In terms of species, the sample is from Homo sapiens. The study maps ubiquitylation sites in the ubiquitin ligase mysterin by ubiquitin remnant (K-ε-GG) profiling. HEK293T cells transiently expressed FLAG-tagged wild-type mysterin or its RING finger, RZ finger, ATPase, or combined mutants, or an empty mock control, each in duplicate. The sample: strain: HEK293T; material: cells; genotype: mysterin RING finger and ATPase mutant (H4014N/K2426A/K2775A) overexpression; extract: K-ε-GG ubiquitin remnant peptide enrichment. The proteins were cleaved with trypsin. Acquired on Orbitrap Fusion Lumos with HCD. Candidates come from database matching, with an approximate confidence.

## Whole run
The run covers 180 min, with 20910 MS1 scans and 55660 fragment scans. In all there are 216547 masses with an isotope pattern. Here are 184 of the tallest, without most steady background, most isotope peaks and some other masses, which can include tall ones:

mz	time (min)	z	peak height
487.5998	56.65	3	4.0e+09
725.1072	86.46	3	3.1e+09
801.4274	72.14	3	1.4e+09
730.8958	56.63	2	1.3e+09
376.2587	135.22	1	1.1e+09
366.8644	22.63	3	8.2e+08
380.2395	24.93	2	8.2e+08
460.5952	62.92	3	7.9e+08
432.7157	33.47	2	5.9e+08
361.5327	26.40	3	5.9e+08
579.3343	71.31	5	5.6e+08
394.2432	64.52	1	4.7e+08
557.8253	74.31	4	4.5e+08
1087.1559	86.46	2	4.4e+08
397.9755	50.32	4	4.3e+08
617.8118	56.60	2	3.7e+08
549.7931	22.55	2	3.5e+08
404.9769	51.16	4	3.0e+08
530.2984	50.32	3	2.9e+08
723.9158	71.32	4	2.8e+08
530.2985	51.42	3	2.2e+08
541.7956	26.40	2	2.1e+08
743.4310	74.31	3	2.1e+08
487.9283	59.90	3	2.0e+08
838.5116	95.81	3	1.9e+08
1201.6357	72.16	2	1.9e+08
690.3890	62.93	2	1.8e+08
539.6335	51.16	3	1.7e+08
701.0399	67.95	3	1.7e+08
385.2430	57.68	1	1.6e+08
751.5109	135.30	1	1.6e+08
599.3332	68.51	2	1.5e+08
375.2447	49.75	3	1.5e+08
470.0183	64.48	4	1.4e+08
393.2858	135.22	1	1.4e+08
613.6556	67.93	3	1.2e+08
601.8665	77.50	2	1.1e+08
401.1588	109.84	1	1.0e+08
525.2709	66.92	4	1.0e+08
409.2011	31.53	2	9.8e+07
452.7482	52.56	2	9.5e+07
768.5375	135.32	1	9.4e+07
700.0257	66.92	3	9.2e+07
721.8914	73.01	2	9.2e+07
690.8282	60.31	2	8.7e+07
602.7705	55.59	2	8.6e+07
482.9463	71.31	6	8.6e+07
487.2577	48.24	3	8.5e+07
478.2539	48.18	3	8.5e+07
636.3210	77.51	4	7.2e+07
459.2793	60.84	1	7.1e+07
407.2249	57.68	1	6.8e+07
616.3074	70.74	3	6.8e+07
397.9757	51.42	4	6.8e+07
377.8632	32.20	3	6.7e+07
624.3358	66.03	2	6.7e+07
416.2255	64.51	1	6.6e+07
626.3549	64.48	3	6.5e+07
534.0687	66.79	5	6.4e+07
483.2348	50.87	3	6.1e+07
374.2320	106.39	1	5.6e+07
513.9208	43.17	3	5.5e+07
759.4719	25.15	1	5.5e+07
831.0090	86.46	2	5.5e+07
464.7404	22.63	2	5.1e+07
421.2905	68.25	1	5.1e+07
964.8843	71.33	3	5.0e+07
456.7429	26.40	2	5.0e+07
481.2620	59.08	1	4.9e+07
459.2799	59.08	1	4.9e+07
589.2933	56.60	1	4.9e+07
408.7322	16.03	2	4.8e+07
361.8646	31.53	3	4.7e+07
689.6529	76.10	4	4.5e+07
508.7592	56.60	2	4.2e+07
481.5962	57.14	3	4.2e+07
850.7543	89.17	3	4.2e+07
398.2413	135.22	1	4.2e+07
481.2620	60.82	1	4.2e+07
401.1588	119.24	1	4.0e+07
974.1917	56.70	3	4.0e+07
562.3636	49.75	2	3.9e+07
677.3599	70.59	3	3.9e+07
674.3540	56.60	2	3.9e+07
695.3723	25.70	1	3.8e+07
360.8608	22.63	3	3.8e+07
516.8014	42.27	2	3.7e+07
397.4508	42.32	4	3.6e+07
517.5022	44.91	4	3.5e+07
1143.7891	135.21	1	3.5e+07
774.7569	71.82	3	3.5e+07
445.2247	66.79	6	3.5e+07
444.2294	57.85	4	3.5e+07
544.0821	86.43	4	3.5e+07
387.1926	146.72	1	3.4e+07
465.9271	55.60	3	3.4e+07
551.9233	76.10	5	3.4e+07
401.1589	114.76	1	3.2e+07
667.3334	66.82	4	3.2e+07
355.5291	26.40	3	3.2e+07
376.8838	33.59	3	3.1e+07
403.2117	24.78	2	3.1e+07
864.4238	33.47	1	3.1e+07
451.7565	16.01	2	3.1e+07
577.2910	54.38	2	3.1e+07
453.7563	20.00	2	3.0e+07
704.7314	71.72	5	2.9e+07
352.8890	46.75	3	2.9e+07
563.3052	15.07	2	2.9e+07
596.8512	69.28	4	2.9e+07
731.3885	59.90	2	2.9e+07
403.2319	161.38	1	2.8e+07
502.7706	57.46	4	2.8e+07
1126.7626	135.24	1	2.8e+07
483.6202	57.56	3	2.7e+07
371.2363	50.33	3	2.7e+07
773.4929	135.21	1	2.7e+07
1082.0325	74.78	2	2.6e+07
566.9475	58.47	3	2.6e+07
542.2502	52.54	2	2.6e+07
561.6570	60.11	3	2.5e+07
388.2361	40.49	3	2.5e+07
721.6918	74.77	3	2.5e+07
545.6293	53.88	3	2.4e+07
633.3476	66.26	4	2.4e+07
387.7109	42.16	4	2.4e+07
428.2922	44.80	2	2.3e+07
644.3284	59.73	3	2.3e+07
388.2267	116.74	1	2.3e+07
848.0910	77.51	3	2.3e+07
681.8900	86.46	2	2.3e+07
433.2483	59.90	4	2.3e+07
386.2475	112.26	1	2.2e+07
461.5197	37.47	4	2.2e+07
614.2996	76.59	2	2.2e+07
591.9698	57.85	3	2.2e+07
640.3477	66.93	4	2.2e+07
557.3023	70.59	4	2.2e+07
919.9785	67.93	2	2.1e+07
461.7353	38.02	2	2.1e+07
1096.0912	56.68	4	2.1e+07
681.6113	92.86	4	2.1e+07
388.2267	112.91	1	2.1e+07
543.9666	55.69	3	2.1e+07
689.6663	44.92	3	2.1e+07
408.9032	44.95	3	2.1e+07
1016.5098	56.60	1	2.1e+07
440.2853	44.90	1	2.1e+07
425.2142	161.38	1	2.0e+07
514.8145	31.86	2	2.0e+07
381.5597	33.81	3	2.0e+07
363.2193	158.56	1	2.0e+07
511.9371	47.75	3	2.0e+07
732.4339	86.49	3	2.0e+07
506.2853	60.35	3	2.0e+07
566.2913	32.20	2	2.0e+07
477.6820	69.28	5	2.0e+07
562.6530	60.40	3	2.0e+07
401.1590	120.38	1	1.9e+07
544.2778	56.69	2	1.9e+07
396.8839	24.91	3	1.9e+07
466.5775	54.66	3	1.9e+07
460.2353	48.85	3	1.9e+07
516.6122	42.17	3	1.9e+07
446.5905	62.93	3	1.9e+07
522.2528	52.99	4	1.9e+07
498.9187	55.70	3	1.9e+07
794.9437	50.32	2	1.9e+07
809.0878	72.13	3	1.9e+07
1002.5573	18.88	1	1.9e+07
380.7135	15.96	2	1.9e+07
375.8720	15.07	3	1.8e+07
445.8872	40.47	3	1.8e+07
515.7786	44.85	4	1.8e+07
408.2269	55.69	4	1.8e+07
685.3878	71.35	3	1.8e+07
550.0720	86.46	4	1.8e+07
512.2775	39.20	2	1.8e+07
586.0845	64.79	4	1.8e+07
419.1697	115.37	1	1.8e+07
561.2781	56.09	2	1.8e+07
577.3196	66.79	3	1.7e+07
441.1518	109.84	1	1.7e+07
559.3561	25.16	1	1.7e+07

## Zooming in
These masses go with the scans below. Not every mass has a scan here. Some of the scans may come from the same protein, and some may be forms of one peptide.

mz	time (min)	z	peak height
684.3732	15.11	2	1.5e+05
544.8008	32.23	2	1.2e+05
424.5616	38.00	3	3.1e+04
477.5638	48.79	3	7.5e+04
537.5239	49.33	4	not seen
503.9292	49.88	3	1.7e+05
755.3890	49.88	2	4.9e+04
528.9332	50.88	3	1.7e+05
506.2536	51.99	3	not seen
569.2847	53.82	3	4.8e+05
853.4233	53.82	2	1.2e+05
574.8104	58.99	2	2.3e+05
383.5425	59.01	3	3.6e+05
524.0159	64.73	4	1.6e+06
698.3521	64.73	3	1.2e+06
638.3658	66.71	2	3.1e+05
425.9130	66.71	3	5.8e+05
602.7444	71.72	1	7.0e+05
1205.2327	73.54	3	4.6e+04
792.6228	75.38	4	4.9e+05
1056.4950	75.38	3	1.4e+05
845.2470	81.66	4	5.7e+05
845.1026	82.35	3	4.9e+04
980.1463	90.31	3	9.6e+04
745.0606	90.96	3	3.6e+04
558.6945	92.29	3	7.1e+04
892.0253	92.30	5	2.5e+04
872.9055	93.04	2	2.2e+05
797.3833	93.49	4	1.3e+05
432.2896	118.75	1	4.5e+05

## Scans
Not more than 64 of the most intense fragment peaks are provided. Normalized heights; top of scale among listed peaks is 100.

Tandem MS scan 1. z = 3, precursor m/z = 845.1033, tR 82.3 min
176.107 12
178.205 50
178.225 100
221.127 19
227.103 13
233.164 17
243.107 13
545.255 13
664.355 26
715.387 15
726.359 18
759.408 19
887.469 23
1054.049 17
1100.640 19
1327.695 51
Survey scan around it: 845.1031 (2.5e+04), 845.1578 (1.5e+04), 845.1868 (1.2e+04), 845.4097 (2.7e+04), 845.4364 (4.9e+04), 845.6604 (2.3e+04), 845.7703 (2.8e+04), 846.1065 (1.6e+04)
Annotated peaks:
759.41  y5
887.47  y6
1327.70  y10
664.36  y10 2+
726.36  b7-H2O
221.13  a2
Match: FTPSPVDFTITPETLQNVK[+114.0429]ER (60%)
From: Vacuolar protein sorting-associated protein 26C (VPS26C, O14972), if the peptide is right

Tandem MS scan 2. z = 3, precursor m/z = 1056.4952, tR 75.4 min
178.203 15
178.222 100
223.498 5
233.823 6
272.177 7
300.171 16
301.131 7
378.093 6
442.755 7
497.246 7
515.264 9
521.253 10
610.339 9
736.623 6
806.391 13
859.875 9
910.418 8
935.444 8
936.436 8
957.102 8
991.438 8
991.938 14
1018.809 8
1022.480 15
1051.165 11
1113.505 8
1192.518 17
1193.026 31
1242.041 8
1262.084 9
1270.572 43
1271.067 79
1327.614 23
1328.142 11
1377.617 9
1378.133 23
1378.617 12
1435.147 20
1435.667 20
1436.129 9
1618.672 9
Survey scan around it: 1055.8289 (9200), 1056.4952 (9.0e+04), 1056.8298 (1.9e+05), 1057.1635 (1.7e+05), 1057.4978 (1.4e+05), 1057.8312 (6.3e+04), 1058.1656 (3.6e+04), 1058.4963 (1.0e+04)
Annotated peaks:
521.25  y4
806.39  y6
935.44  y7
1022.48  y8
1618.67  y13
991.44  y16 2+
1192.52  y18 2+
1242.04  y19 2+
1270.57  y20 2+
1377.62  y22 2+
300.17  b2
515.26  b4
497.25  b4-H2O
610.34  b5-H2O
272.18  a2
991.94  y16 2+ iso1
1193.03  y18 2+ iso1
1271.07  y20 2+ iso1
Match: LWNTLGVC[+57.0215]K[+114.0429]YTVQDESHSEWVSC[+57.0215]VR (99%)
From: Small ribosomal subunit protein RACK1 (RACK1, P63244)

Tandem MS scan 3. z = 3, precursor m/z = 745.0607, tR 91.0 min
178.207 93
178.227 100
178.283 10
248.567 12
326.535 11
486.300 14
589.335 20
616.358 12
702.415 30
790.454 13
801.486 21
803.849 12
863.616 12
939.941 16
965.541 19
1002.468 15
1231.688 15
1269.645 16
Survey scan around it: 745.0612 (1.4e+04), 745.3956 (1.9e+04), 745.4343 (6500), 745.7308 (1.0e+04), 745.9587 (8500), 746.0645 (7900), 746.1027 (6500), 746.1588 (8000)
Annotated peaks:
1231.69  y11
616.36  y11 2+
965.54  y17 2+
1002.47  b9
Match: ESSDKVLENRVLDGKLSSEK (30%)
From: Zinc finger protein 532 (ZNF532, Q9HCE3), if the peptide is right

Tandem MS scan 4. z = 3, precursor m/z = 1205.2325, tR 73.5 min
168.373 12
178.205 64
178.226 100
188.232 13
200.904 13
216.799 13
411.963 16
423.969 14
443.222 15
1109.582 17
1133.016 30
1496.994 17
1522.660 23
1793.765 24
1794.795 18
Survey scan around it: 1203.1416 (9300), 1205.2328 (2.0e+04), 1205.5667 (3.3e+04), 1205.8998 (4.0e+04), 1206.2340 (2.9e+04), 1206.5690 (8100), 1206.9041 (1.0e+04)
Annotated peaks:
1522.66  y13
1793.77  y16
1133.02  y21 2+
443.22  b3
Match: EAK[+114.0429]PGAAEPEVGVPSSLSPSSPSSSWTETDVEER (60%)
From: 2',5'-phosphodiesterase 12 (PDE12, Q6L8Q7), if the peptide is right

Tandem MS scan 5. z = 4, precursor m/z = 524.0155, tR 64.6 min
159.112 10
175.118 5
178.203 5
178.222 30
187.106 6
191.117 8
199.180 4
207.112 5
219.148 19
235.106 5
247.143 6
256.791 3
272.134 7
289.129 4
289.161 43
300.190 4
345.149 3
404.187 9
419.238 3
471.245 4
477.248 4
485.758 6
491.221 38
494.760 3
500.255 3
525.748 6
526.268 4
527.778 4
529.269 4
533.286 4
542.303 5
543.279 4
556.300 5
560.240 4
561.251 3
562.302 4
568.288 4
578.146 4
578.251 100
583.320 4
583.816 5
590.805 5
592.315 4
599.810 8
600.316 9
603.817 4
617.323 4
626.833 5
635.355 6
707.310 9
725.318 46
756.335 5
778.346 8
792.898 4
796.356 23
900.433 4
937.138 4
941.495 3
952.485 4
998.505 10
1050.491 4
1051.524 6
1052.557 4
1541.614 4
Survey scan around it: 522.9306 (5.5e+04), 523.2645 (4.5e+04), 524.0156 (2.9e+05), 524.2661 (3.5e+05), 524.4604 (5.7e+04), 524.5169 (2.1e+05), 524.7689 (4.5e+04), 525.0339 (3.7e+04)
Annotated peaks:
175.12  y1
289.16  y2
404.19  y3
491.22  y4
578.25  y5
725.32  y6
796.36  y7
247.14  b2
998.51  b8
556.30  b9 2+
599.81  b10 2+
272.13  y2-NH3
560.24  y5-H2O
707.31  y6-H2O
778.35  y7-H2O
590.81  b10-H2O 2+
219.15  a2
159.11  int SV-CO
187.11  int SV
207.11  int FS-CO
235.11  int FS
300.19  int VLS
600.32  b10 2+ iso1
Match: FVGHTK[+114.0429]DVLSVAFSSDNR (99%)
From: Small ribosomal subunit protein RACK1 (RACK1, P63244)

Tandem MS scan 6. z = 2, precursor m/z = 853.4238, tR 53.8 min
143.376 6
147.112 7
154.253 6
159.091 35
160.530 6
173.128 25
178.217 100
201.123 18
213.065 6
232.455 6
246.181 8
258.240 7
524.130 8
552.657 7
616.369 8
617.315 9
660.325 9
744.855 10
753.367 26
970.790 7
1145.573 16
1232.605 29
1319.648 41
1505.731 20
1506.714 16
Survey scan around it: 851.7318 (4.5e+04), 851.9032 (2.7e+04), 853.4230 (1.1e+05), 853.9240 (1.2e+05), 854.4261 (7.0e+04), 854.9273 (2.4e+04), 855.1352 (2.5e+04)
Annotated peaks:
147.11  y1
246.18  y2
616.37  y5
1145.57  y9
1232.61  y10
1319.65  y11
660.33  y11 2+
1505.73  y12
753.37  y12 2+
201.12  b2
744.86  y12-NH3 2+
173.13  a2
159.09  imm. W
Match: TVWSSGDDK[+114.0429]EQLVK (99%)
From: Kunitz-type protease inhibitor 2 (SPINT2, O43291)

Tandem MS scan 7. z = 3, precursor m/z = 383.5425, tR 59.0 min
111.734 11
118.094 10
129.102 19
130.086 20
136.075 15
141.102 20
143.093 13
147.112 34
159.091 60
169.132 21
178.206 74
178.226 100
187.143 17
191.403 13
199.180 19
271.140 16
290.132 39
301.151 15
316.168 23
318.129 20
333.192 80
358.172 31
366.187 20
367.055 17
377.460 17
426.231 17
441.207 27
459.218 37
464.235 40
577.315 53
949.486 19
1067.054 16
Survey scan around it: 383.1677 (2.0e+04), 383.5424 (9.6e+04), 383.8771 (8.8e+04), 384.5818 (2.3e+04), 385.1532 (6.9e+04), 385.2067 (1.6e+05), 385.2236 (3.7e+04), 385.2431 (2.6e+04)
Annotated peaks:
147.11  y1
333.19  y2
464.24  y3
577.32  y4
358.17  b2
459.22  b3
129.10  y1-H2O
130.09  y1-NH3
316.17  y2-NH3
441.21  b3-H2O
290.13  int MW-CO
318.13  int MW
159.09  imm. W
Match: DK[+114.0429]TIIMWK (99%)
From: Small ribosomal subunit protein RACK1 (RACK1, P63244)

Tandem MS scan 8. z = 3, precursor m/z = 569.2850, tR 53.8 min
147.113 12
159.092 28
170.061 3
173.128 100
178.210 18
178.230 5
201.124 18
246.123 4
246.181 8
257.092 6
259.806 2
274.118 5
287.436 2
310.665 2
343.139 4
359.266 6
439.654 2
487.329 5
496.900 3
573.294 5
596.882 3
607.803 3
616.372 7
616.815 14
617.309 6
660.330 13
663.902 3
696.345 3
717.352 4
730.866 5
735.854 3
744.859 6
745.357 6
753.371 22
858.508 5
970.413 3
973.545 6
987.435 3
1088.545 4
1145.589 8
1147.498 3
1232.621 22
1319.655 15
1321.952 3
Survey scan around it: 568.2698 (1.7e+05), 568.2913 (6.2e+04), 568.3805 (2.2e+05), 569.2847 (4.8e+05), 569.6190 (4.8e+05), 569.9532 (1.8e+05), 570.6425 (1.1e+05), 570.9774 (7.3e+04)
Same neutral mass as scan 6, in a different charge state and at about the same time. Shared peaks include that scan's y1, y2, y5, y9, y10, y11, y11 2+ and y12 2+.
Annotated peaks:
147.11  y1
246.18  y2
359.27  y3
487.33  y4
616.37  y5
858.51  y6
973.55  y7
1145.59  y9
573.29  y9 2+
1232.62  y10
616.82  y10 2+
1319.66  y11
660.33  y11 2+
753.37  y12 2+
201.12  b2
607.80  y10-H2O 2+
744.86  y12-NH3 2+
173.13  a2
246.12  int WS-CO
274.12  int WS
159.09  imm. W
745.36  y12-NH3 2+ iso1
Match: TVWSSGDDK[+114.0429]EQLVK (99%)
From: Kunitz-type protease inhibitor 2 (SPINT2, O43291)

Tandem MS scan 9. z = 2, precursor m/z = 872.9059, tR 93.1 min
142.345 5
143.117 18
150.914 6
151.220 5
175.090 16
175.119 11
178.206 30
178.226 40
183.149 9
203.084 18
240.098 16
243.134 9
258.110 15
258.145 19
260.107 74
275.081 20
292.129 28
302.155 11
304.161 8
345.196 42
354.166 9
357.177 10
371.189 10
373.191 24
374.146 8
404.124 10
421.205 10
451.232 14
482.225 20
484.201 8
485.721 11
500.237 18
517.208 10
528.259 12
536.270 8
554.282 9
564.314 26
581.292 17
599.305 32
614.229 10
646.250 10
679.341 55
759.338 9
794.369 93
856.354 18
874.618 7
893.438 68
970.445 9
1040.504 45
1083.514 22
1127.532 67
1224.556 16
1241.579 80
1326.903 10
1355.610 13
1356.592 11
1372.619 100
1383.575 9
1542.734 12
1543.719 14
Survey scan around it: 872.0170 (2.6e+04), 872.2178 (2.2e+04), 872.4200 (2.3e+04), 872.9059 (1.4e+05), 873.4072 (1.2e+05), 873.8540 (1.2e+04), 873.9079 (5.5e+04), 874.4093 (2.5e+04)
Annotated peaks: none made
Match: unknown

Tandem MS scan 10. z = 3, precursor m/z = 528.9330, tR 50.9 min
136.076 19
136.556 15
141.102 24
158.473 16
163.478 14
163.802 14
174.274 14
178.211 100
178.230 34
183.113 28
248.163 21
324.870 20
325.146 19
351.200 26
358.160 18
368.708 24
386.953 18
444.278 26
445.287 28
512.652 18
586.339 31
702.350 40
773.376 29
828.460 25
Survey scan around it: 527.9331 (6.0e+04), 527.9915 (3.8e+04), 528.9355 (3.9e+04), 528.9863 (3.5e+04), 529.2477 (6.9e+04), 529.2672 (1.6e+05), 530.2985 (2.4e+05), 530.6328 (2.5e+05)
Annotated peaks:
351.20  y3
702.35  y6
773.38  y7
136.08  imm. Y
Match: K[+114.0429]HLTSMATSYFGK (90%)
From: Golgi apparatus membrane protein TVP23 homolog B (TVP23B, Q9NYZ1) (or a close relative)

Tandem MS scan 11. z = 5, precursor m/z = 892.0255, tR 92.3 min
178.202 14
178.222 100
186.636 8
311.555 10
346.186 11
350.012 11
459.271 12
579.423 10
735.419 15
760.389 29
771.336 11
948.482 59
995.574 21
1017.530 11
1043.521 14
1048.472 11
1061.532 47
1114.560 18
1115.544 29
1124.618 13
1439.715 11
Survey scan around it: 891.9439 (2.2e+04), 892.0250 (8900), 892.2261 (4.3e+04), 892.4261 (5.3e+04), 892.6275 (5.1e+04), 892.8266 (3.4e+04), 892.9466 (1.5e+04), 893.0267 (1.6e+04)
Annotated peaks:
948.48  y16 2+
1061.53  y18 2+
760.39  b5
1043.52  b7
1114.56  b8
Match: K[+114.0429]C[+57.0215]MLLPWAPTDMLDLSSC[+57.0215]TPEPPAEHYQAILEENKEK (60%)
From: Tubulin--tyrosine ligase-like protein 12 (TTLL12, Q14166), if the peptide is right

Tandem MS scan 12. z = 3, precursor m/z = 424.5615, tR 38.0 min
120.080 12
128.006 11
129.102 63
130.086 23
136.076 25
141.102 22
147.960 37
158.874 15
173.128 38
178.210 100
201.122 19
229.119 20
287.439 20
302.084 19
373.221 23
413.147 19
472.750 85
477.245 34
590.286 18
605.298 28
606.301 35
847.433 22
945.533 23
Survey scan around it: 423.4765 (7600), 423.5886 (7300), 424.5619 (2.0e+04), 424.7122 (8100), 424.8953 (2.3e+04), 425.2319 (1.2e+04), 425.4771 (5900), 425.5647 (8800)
Annotated peaks:
477.25  y4
605.30  y5
847.43  y6
472.75  y7 2+
229.12  b2
201.12  a2
Match: LDVPK[+114.0429]QSSQR (99%)
From: Actin-related protein 2/3 complex subunit 1B (ARPC1B, O15143)

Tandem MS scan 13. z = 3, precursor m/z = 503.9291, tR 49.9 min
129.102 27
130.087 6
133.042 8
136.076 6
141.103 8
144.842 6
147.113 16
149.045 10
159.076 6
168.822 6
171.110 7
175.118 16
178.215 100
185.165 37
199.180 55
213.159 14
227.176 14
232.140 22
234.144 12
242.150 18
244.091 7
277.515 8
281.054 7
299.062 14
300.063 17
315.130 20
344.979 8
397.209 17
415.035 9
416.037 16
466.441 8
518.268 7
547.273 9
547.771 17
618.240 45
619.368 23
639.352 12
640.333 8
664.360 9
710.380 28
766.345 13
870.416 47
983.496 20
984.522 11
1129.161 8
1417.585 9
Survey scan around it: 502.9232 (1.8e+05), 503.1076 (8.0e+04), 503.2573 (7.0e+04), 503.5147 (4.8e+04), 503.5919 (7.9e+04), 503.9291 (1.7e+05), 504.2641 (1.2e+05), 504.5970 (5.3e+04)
Annotated peaks:
147.11  y1
234.14  y2
397.21  y3
639.35  y4
710.38  y5
870.42  y6
983.50  y7
213.16  b2
129.10  y1-H2O
130.09  y1-NH3
547.27  y8-H2O 2+
547.77  y8-NH3 2+
185.17  a2
315.13  int ADQ
133.04  imm. C(cam)
136.08  imm. Y
Match: IVADQLC[+57.0215]AK[+114.0429]YSK (99%)
From: IST1 homolog (IST1, P53990)

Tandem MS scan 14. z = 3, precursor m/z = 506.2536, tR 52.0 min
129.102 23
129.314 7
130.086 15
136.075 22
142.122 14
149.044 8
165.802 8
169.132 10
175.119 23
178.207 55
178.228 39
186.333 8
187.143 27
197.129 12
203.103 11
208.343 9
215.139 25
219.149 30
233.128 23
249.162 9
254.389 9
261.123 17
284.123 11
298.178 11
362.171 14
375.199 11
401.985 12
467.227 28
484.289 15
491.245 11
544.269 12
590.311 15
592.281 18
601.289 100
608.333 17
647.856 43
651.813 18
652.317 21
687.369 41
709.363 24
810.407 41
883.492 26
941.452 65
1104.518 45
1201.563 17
Annotated peaks:
175.12  y1
467.23  y3
709.36  y4
810.41  y5
941.45  y6
1104.52  y7
1201.56  y8
601.29  y8 2+
651.81  y9 2+
215.14  b2
592.28  y8-H2O 2+
197.13  b2-H2O
298.18  b3-H2O
187.14  a2
203.10  int TT
233.13  int PY-CO
261.12  int PY
362.17  int TPY
136.08  imm. Y
652.32  y9 2+ iso1
Match: ITTPYMTK[+114.0429]YER (99%)
From: DNA-directed RNA polymerases I, II, and III subunit RPABC2 (POLR2F, P61218)

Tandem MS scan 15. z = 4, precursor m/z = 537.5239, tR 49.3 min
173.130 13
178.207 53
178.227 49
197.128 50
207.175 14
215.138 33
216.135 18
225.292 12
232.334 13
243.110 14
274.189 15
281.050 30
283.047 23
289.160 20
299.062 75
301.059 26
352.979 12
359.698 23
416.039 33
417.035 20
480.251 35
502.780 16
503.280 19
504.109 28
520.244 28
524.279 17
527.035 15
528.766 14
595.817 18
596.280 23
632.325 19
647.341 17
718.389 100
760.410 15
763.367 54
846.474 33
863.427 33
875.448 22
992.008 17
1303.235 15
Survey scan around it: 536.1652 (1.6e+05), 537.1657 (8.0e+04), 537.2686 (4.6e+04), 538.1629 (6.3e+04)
Annotated peaks:
274.19  y2
718.39  y6
359.70  y6 2+
846.47  y7
502.78  y9 2+
595.82  y11 2+
215.14  a2
503.28  y9 2+ iso1
Match: EIENQK[+114.0429]TDAASKPFAEVR (85%)
From: Peptidyl-prolyl cis-trans isomerase G (PPIG, Q13427)

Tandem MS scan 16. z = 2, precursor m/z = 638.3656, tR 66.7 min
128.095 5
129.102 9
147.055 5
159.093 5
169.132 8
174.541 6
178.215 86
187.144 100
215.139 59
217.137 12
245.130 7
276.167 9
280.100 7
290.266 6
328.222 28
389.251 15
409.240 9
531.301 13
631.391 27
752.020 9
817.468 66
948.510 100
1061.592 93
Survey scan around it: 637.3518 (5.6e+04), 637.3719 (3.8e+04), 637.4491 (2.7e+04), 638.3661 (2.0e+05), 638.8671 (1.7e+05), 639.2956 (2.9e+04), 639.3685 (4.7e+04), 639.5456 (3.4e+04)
Annotated peaks:
276.17  y2
389.25  y3
631.39  y4
817.47  y5
409.24  y5 2+
948.51  y6
1061.59  y7
531.30  y7 2+
215.14  b2
328.22  b3
187.14  a2
217.14  int IM-CO
245.13  int IM
159.09  imm. W
Match: TIIMWK[+114.0429]LTR (99%)
From: Small ribosomal subunit protein RACK1 (RACK1, P63244)

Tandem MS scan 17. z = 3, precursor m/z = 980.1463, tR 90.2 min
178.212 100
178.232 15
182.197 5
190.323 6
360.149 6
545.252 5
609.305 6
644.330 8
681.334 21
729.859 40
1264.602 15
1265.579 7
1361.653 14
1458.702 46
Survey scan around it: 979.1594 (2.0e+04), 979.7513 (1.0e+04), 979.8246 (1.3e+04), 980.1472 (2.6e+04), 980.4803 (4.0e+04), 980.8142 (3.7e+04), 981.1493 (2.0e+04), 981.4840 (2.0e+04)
Annotated peaks:
609.31  y5
1264.60  y11
1361.65  y12
681.33  y12 2+
1458.70  y13
729.86  y13 2+
545.25  int AC[+57.0215]AK[+114.0429]
Match: AFTELFQVAC[+57.0215]AK[+114.0429]PPPLGLC[+57.0215]DYPSSR (60%)
From: Tubulin--tyrosine ligase-like protein 12 (TTLL12, Q14166), if the peptide is right

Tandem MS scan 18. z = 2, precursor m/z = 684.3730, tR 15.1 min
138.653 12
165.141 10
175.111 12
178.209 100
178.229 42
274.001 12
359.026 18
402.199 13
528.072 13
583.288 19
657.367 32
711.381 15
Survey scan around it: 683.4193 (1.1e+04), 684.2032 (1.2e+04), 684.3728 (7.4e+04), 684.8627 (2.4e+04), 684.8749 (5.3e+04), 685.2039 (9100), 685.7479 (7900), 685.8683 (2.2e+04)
Annotated peaks:
657.37  y5
583.29  b5
711.38  b6
Match: KTESHKPGK[+114.0429]NK (50%) / KTESHKPGKNK[+114.0429] (10%)
Too few site-determining ions to place the modification firmly.
From: Histone H2A type 2-B (H2AC21, Q8IUE6), if the peptide is right

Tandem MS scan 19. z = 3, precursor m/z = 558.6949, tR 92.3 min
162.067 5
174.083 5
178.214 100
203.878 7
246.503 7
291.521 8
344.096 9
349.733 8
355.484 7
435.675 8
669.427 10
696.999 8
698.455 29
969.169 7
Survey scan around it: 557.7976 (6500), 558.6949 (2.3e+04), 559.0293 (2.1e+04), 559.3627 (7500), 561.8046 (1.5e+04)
Annotated peaks:
698.46  y6
349.73  y6 2+
669.43  b5
Match: K[+114.0429]LLSLPPLPVITLR (60%)
From: BLOC-2 complex member HPS5 (HPS5, Q9UPZ3), if the peptide is right

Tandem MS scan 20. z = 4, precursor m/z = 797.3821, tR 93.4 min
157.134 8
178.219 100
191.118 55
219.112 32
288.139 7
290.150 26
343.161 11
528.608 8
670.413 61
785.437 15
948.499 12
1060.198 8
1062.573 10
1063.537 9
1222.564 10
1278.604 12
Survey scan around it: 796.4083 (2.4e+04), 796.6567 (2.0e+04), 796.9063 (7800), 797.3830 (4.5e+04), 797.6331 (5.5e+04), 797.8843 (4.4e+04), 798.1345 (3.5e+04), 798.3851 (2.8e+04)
Annotated peaks:
670.41  y6
785.44  y7
948.50  y8
219.11  b2
290.15  b3
191.12  a2
343.16  int LND
Match: AFALNDLDDYEK[+114.0429]HFTVMNYDPDVVLK (60%)
From: Tubulin--tyrosine ligase-like protein 12 (TTLL12, Q14166), if the peptide is right

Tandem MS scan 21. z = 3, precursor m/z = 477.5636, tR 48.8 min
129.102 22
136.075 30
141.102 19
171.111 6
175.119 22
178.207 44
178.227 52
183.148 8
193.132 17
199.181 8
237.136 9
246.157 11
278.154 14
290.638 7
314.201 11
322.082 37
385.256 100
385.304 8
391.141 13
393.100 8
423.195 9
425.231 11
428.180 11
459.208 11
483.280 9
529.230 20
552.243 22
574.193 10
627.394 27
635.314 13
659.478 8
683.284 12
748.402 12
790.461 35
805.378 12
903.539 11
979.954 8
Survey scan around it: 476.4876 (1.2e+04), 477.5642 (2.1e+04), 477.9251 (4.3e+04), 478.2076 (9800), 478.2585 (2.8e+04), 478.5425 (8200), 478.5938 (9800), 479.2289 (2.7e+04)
Annotated peaks:
278.15  y2
635.31  y4
748.40  y5
237.14  b2
423.20  b4
552.24  b5
683.28  b6
129.10  y1-H2O
Match: HVADEMLK[+114.0429]DMK (90%)
From: Adenylate cyclase type 3 (ADCY3, O60266)

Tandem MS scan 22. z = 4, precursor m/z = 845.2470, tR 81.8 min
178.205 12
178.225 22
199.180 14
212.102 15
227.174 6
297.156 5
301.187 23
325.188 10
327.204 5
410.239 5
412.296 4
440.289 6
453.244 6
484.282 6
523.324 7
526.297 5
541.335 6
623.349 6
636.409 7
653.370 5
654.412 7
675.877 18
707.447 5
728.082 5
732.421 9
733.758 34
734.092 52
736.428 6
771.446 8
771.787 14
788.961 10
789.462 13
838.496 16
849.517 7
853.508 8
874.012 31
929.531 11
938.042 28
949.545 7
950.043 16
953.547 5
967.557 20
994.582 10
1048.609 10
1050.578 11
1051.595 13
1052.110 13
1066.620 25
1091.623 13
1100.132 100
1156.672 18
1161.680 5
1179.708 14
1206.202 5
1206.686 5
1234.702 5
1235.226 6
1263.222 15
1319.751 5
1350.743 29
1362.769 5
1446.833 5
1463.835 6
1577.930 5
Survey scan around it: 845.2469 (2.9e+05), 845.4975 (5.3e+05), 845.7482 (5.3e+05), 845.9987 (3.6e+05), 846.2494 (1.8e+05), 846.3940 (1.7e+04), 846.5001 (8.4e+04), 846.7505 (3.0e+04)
Annotated peaks:
301.19  y3
653.37  y6
1350.74  y11
675.88  y11 2+
1463.84  y12
732.42  y12 2+
788.96  y13 2+
838.50  y14 2+
874.01  y15 2+
938.04  y16 2+
994.58  y17 2+
1051.60  y18 2+
1100.13  y19 2+
733.76  y19 3+
1156.67  y20 2+
771.45  y20 3+
1206.20  y21 2+
1234.70  y22 2+
1263.22  y23 2+
1362.77  y25 2+
227.17  b2
440.29  b5
541.34  b6
654.41  b7
853.51  b9
967.56  b11
1066.62  b12
1179.71  b13
929.53  y16-NH3 2+
1091.62  y19-NH3 2+
523.32  b6-H2O
636.41  b7-H2O
707.45  b8-H2O
949.55  b11-H2O
1048.61  b12-H2O
1161.68  b13-H2O
199.18  a2
212.10  int PN
325.19  int LPN
327.20  int LGGV
453.24  int PNIQ
623.35  int PNIQAV
734.09  y19 3+ iso1
771.79  y20 3+ iso1
789.46  y13 2+ iso1
Match: LLGGVTIAQGGVLPNIQAVLLPKK[+114.0429]TESHKPGK (55%) / LLGGVTIAQGGVLPNIQAVLLPK[+114.0429]KTESHKPGK (40%)
Too few site-determining ions to place the modification firmly.
From: Histone H2A type 2-B (H2AC21, Q8IUE6)

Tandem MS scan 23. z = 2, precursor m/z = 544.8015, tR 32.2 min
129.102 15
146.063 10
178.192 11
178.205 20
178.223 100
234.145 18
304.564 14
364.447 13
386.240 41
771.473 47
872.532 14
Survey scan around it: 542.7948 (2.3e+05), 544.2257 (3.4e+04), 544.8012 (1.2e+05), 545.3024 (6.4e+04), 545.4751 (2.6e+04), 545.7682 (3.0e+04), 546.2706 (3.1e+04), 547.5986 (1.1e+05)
Annotated peaks:
234.15  y2
771.47  y6
386.24  y6 2+
872.53  y7
129.10  y1-H2O
Match: ESTPK[+114.0429]VVSK (90%)
From: Tubulin--tyrosine ligase-like protein 12 (TTLL12, Q14166)

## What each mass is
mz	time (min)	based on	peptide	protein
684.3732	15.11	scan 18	KTESHKPGK[+114.0429]NK (only a guess)	H2AC21, if the peptide is right
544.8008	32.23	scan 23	ESTPK[+114.0429]VVSK	TTLL12
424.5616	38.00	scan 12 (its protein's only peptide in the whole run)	LDVPK[+114.0429]QSSQR	ARPC1B (rests on one peptide)
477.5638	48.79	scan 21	HVADEMLK[+114.0429]DMK	ADCY3
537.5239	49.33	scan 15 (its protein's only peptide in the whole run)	EIENQK[+114.0429]TDAASKPFAEVR	PPIG (rests on one peptide)
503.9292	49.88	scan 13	IVADQLC[+57.0215]AK[+114.0429]YSK	IST1
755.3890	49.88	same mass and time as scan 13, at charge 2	IVADQLC[+57.0215]AK[+114.0429]YSK	IST1
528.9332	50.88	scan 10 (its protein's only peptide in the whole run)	K[+114.0429]HLTSMATSYFGK	TVP23B (or a close relative) (rests on one peptide)
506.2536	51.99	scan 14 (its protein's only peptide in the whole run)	ITTPYMTK[+114.0429]YER	POLR2F (rests on one peptide)
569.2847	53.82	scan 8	TVWSSGDDK[+114.0429]EQLVK	SPINT2
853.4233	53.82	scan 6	TVWSSGDDK[+114.0429]EQLVK	SPINT2
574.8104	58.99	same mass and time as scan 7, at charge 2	DK[+114.0429]TIIMWK	RACK1
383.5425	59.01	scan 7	DK[+114.0429]TIIMWK	RACK1
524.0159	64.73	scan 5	FVGHTK[+114.0429]DVLSVAFSSDNR	RACK1
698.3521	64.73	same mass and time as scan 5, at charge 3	FVGHTK[+114.0429]DVLSVAFSSDNR	RACK1
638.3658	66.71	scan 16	TIIMWK[+114.0429]LTR	RACK1
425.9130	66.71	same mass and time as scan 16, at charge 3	TIIMWK[+114.0429]LTR	RACK1
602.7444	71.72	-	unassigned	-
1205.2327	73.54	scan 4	EAK[+114.0429]PGAAEPEVGVPSSLSPSSPSSSWTETDVEER (uncertain)	PDE12, if the peptide is right
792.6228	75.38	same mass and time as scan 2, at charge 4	LWNTLGVC[+57.0215]K[+114.0429]YTVQDESHSEWVSC[+57.0215]VR	RACK1
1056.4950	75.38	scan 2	LWNTLGVC[+57.0215]K[+114.0429]YTVQDESHSEWVSC[+57.0215]VR	RACK1
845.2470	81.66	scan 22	LLGGVTIAQGGVLPNIQAVLLPKK[+114.0429]TESHKPGK (site uncertain)	H2AC21
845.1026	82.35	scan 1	FTPSPVDFTITPETLQNVK[+114.0429]ER (uncertain)	VPS26C, if the peptide is right
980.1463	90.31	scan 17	AFTELFQVAC[+57.0215]AK[+114.0429]PPPLGLC[+57.0215]DYPSSR (uncertain)	TTLL12, if the peptide is right
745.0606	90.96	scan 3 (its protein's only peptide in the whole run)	ESSDKVLENRVLDGKLSSEK (only a guess)	ZNF532, if the peptide is right (rests on one peptide)
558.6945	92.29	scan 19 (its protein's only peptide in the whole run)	K[+114.0429]LLSLPPLPVITLR (uncertain)	HPS5, if the peptide is right (rests on one peptide)
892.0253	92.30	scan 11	K[+114.0429]C[+57.0215]MLLPWAPTDMLDLSSC[+57.0215]TPEPPAEHYQAILEENKEK (uncertain)	TTLL12, if the peptide is right
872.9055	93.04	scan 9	unassigned	-
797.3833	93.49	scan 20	AFALNDLDDYEK[+114.0429]HFTVMNYDPDVVLK (uncertain)	TTLL12, if the peptide is right
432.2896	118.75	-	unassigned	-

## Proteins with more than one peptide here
- Scans 2, 5, 7 and 16: 4 peptides of Small ribosomal subunit protein RACK1 (RACK1, P63244). These scans cover residues 37-47, 101-118 and 131-155 of its 317 residues.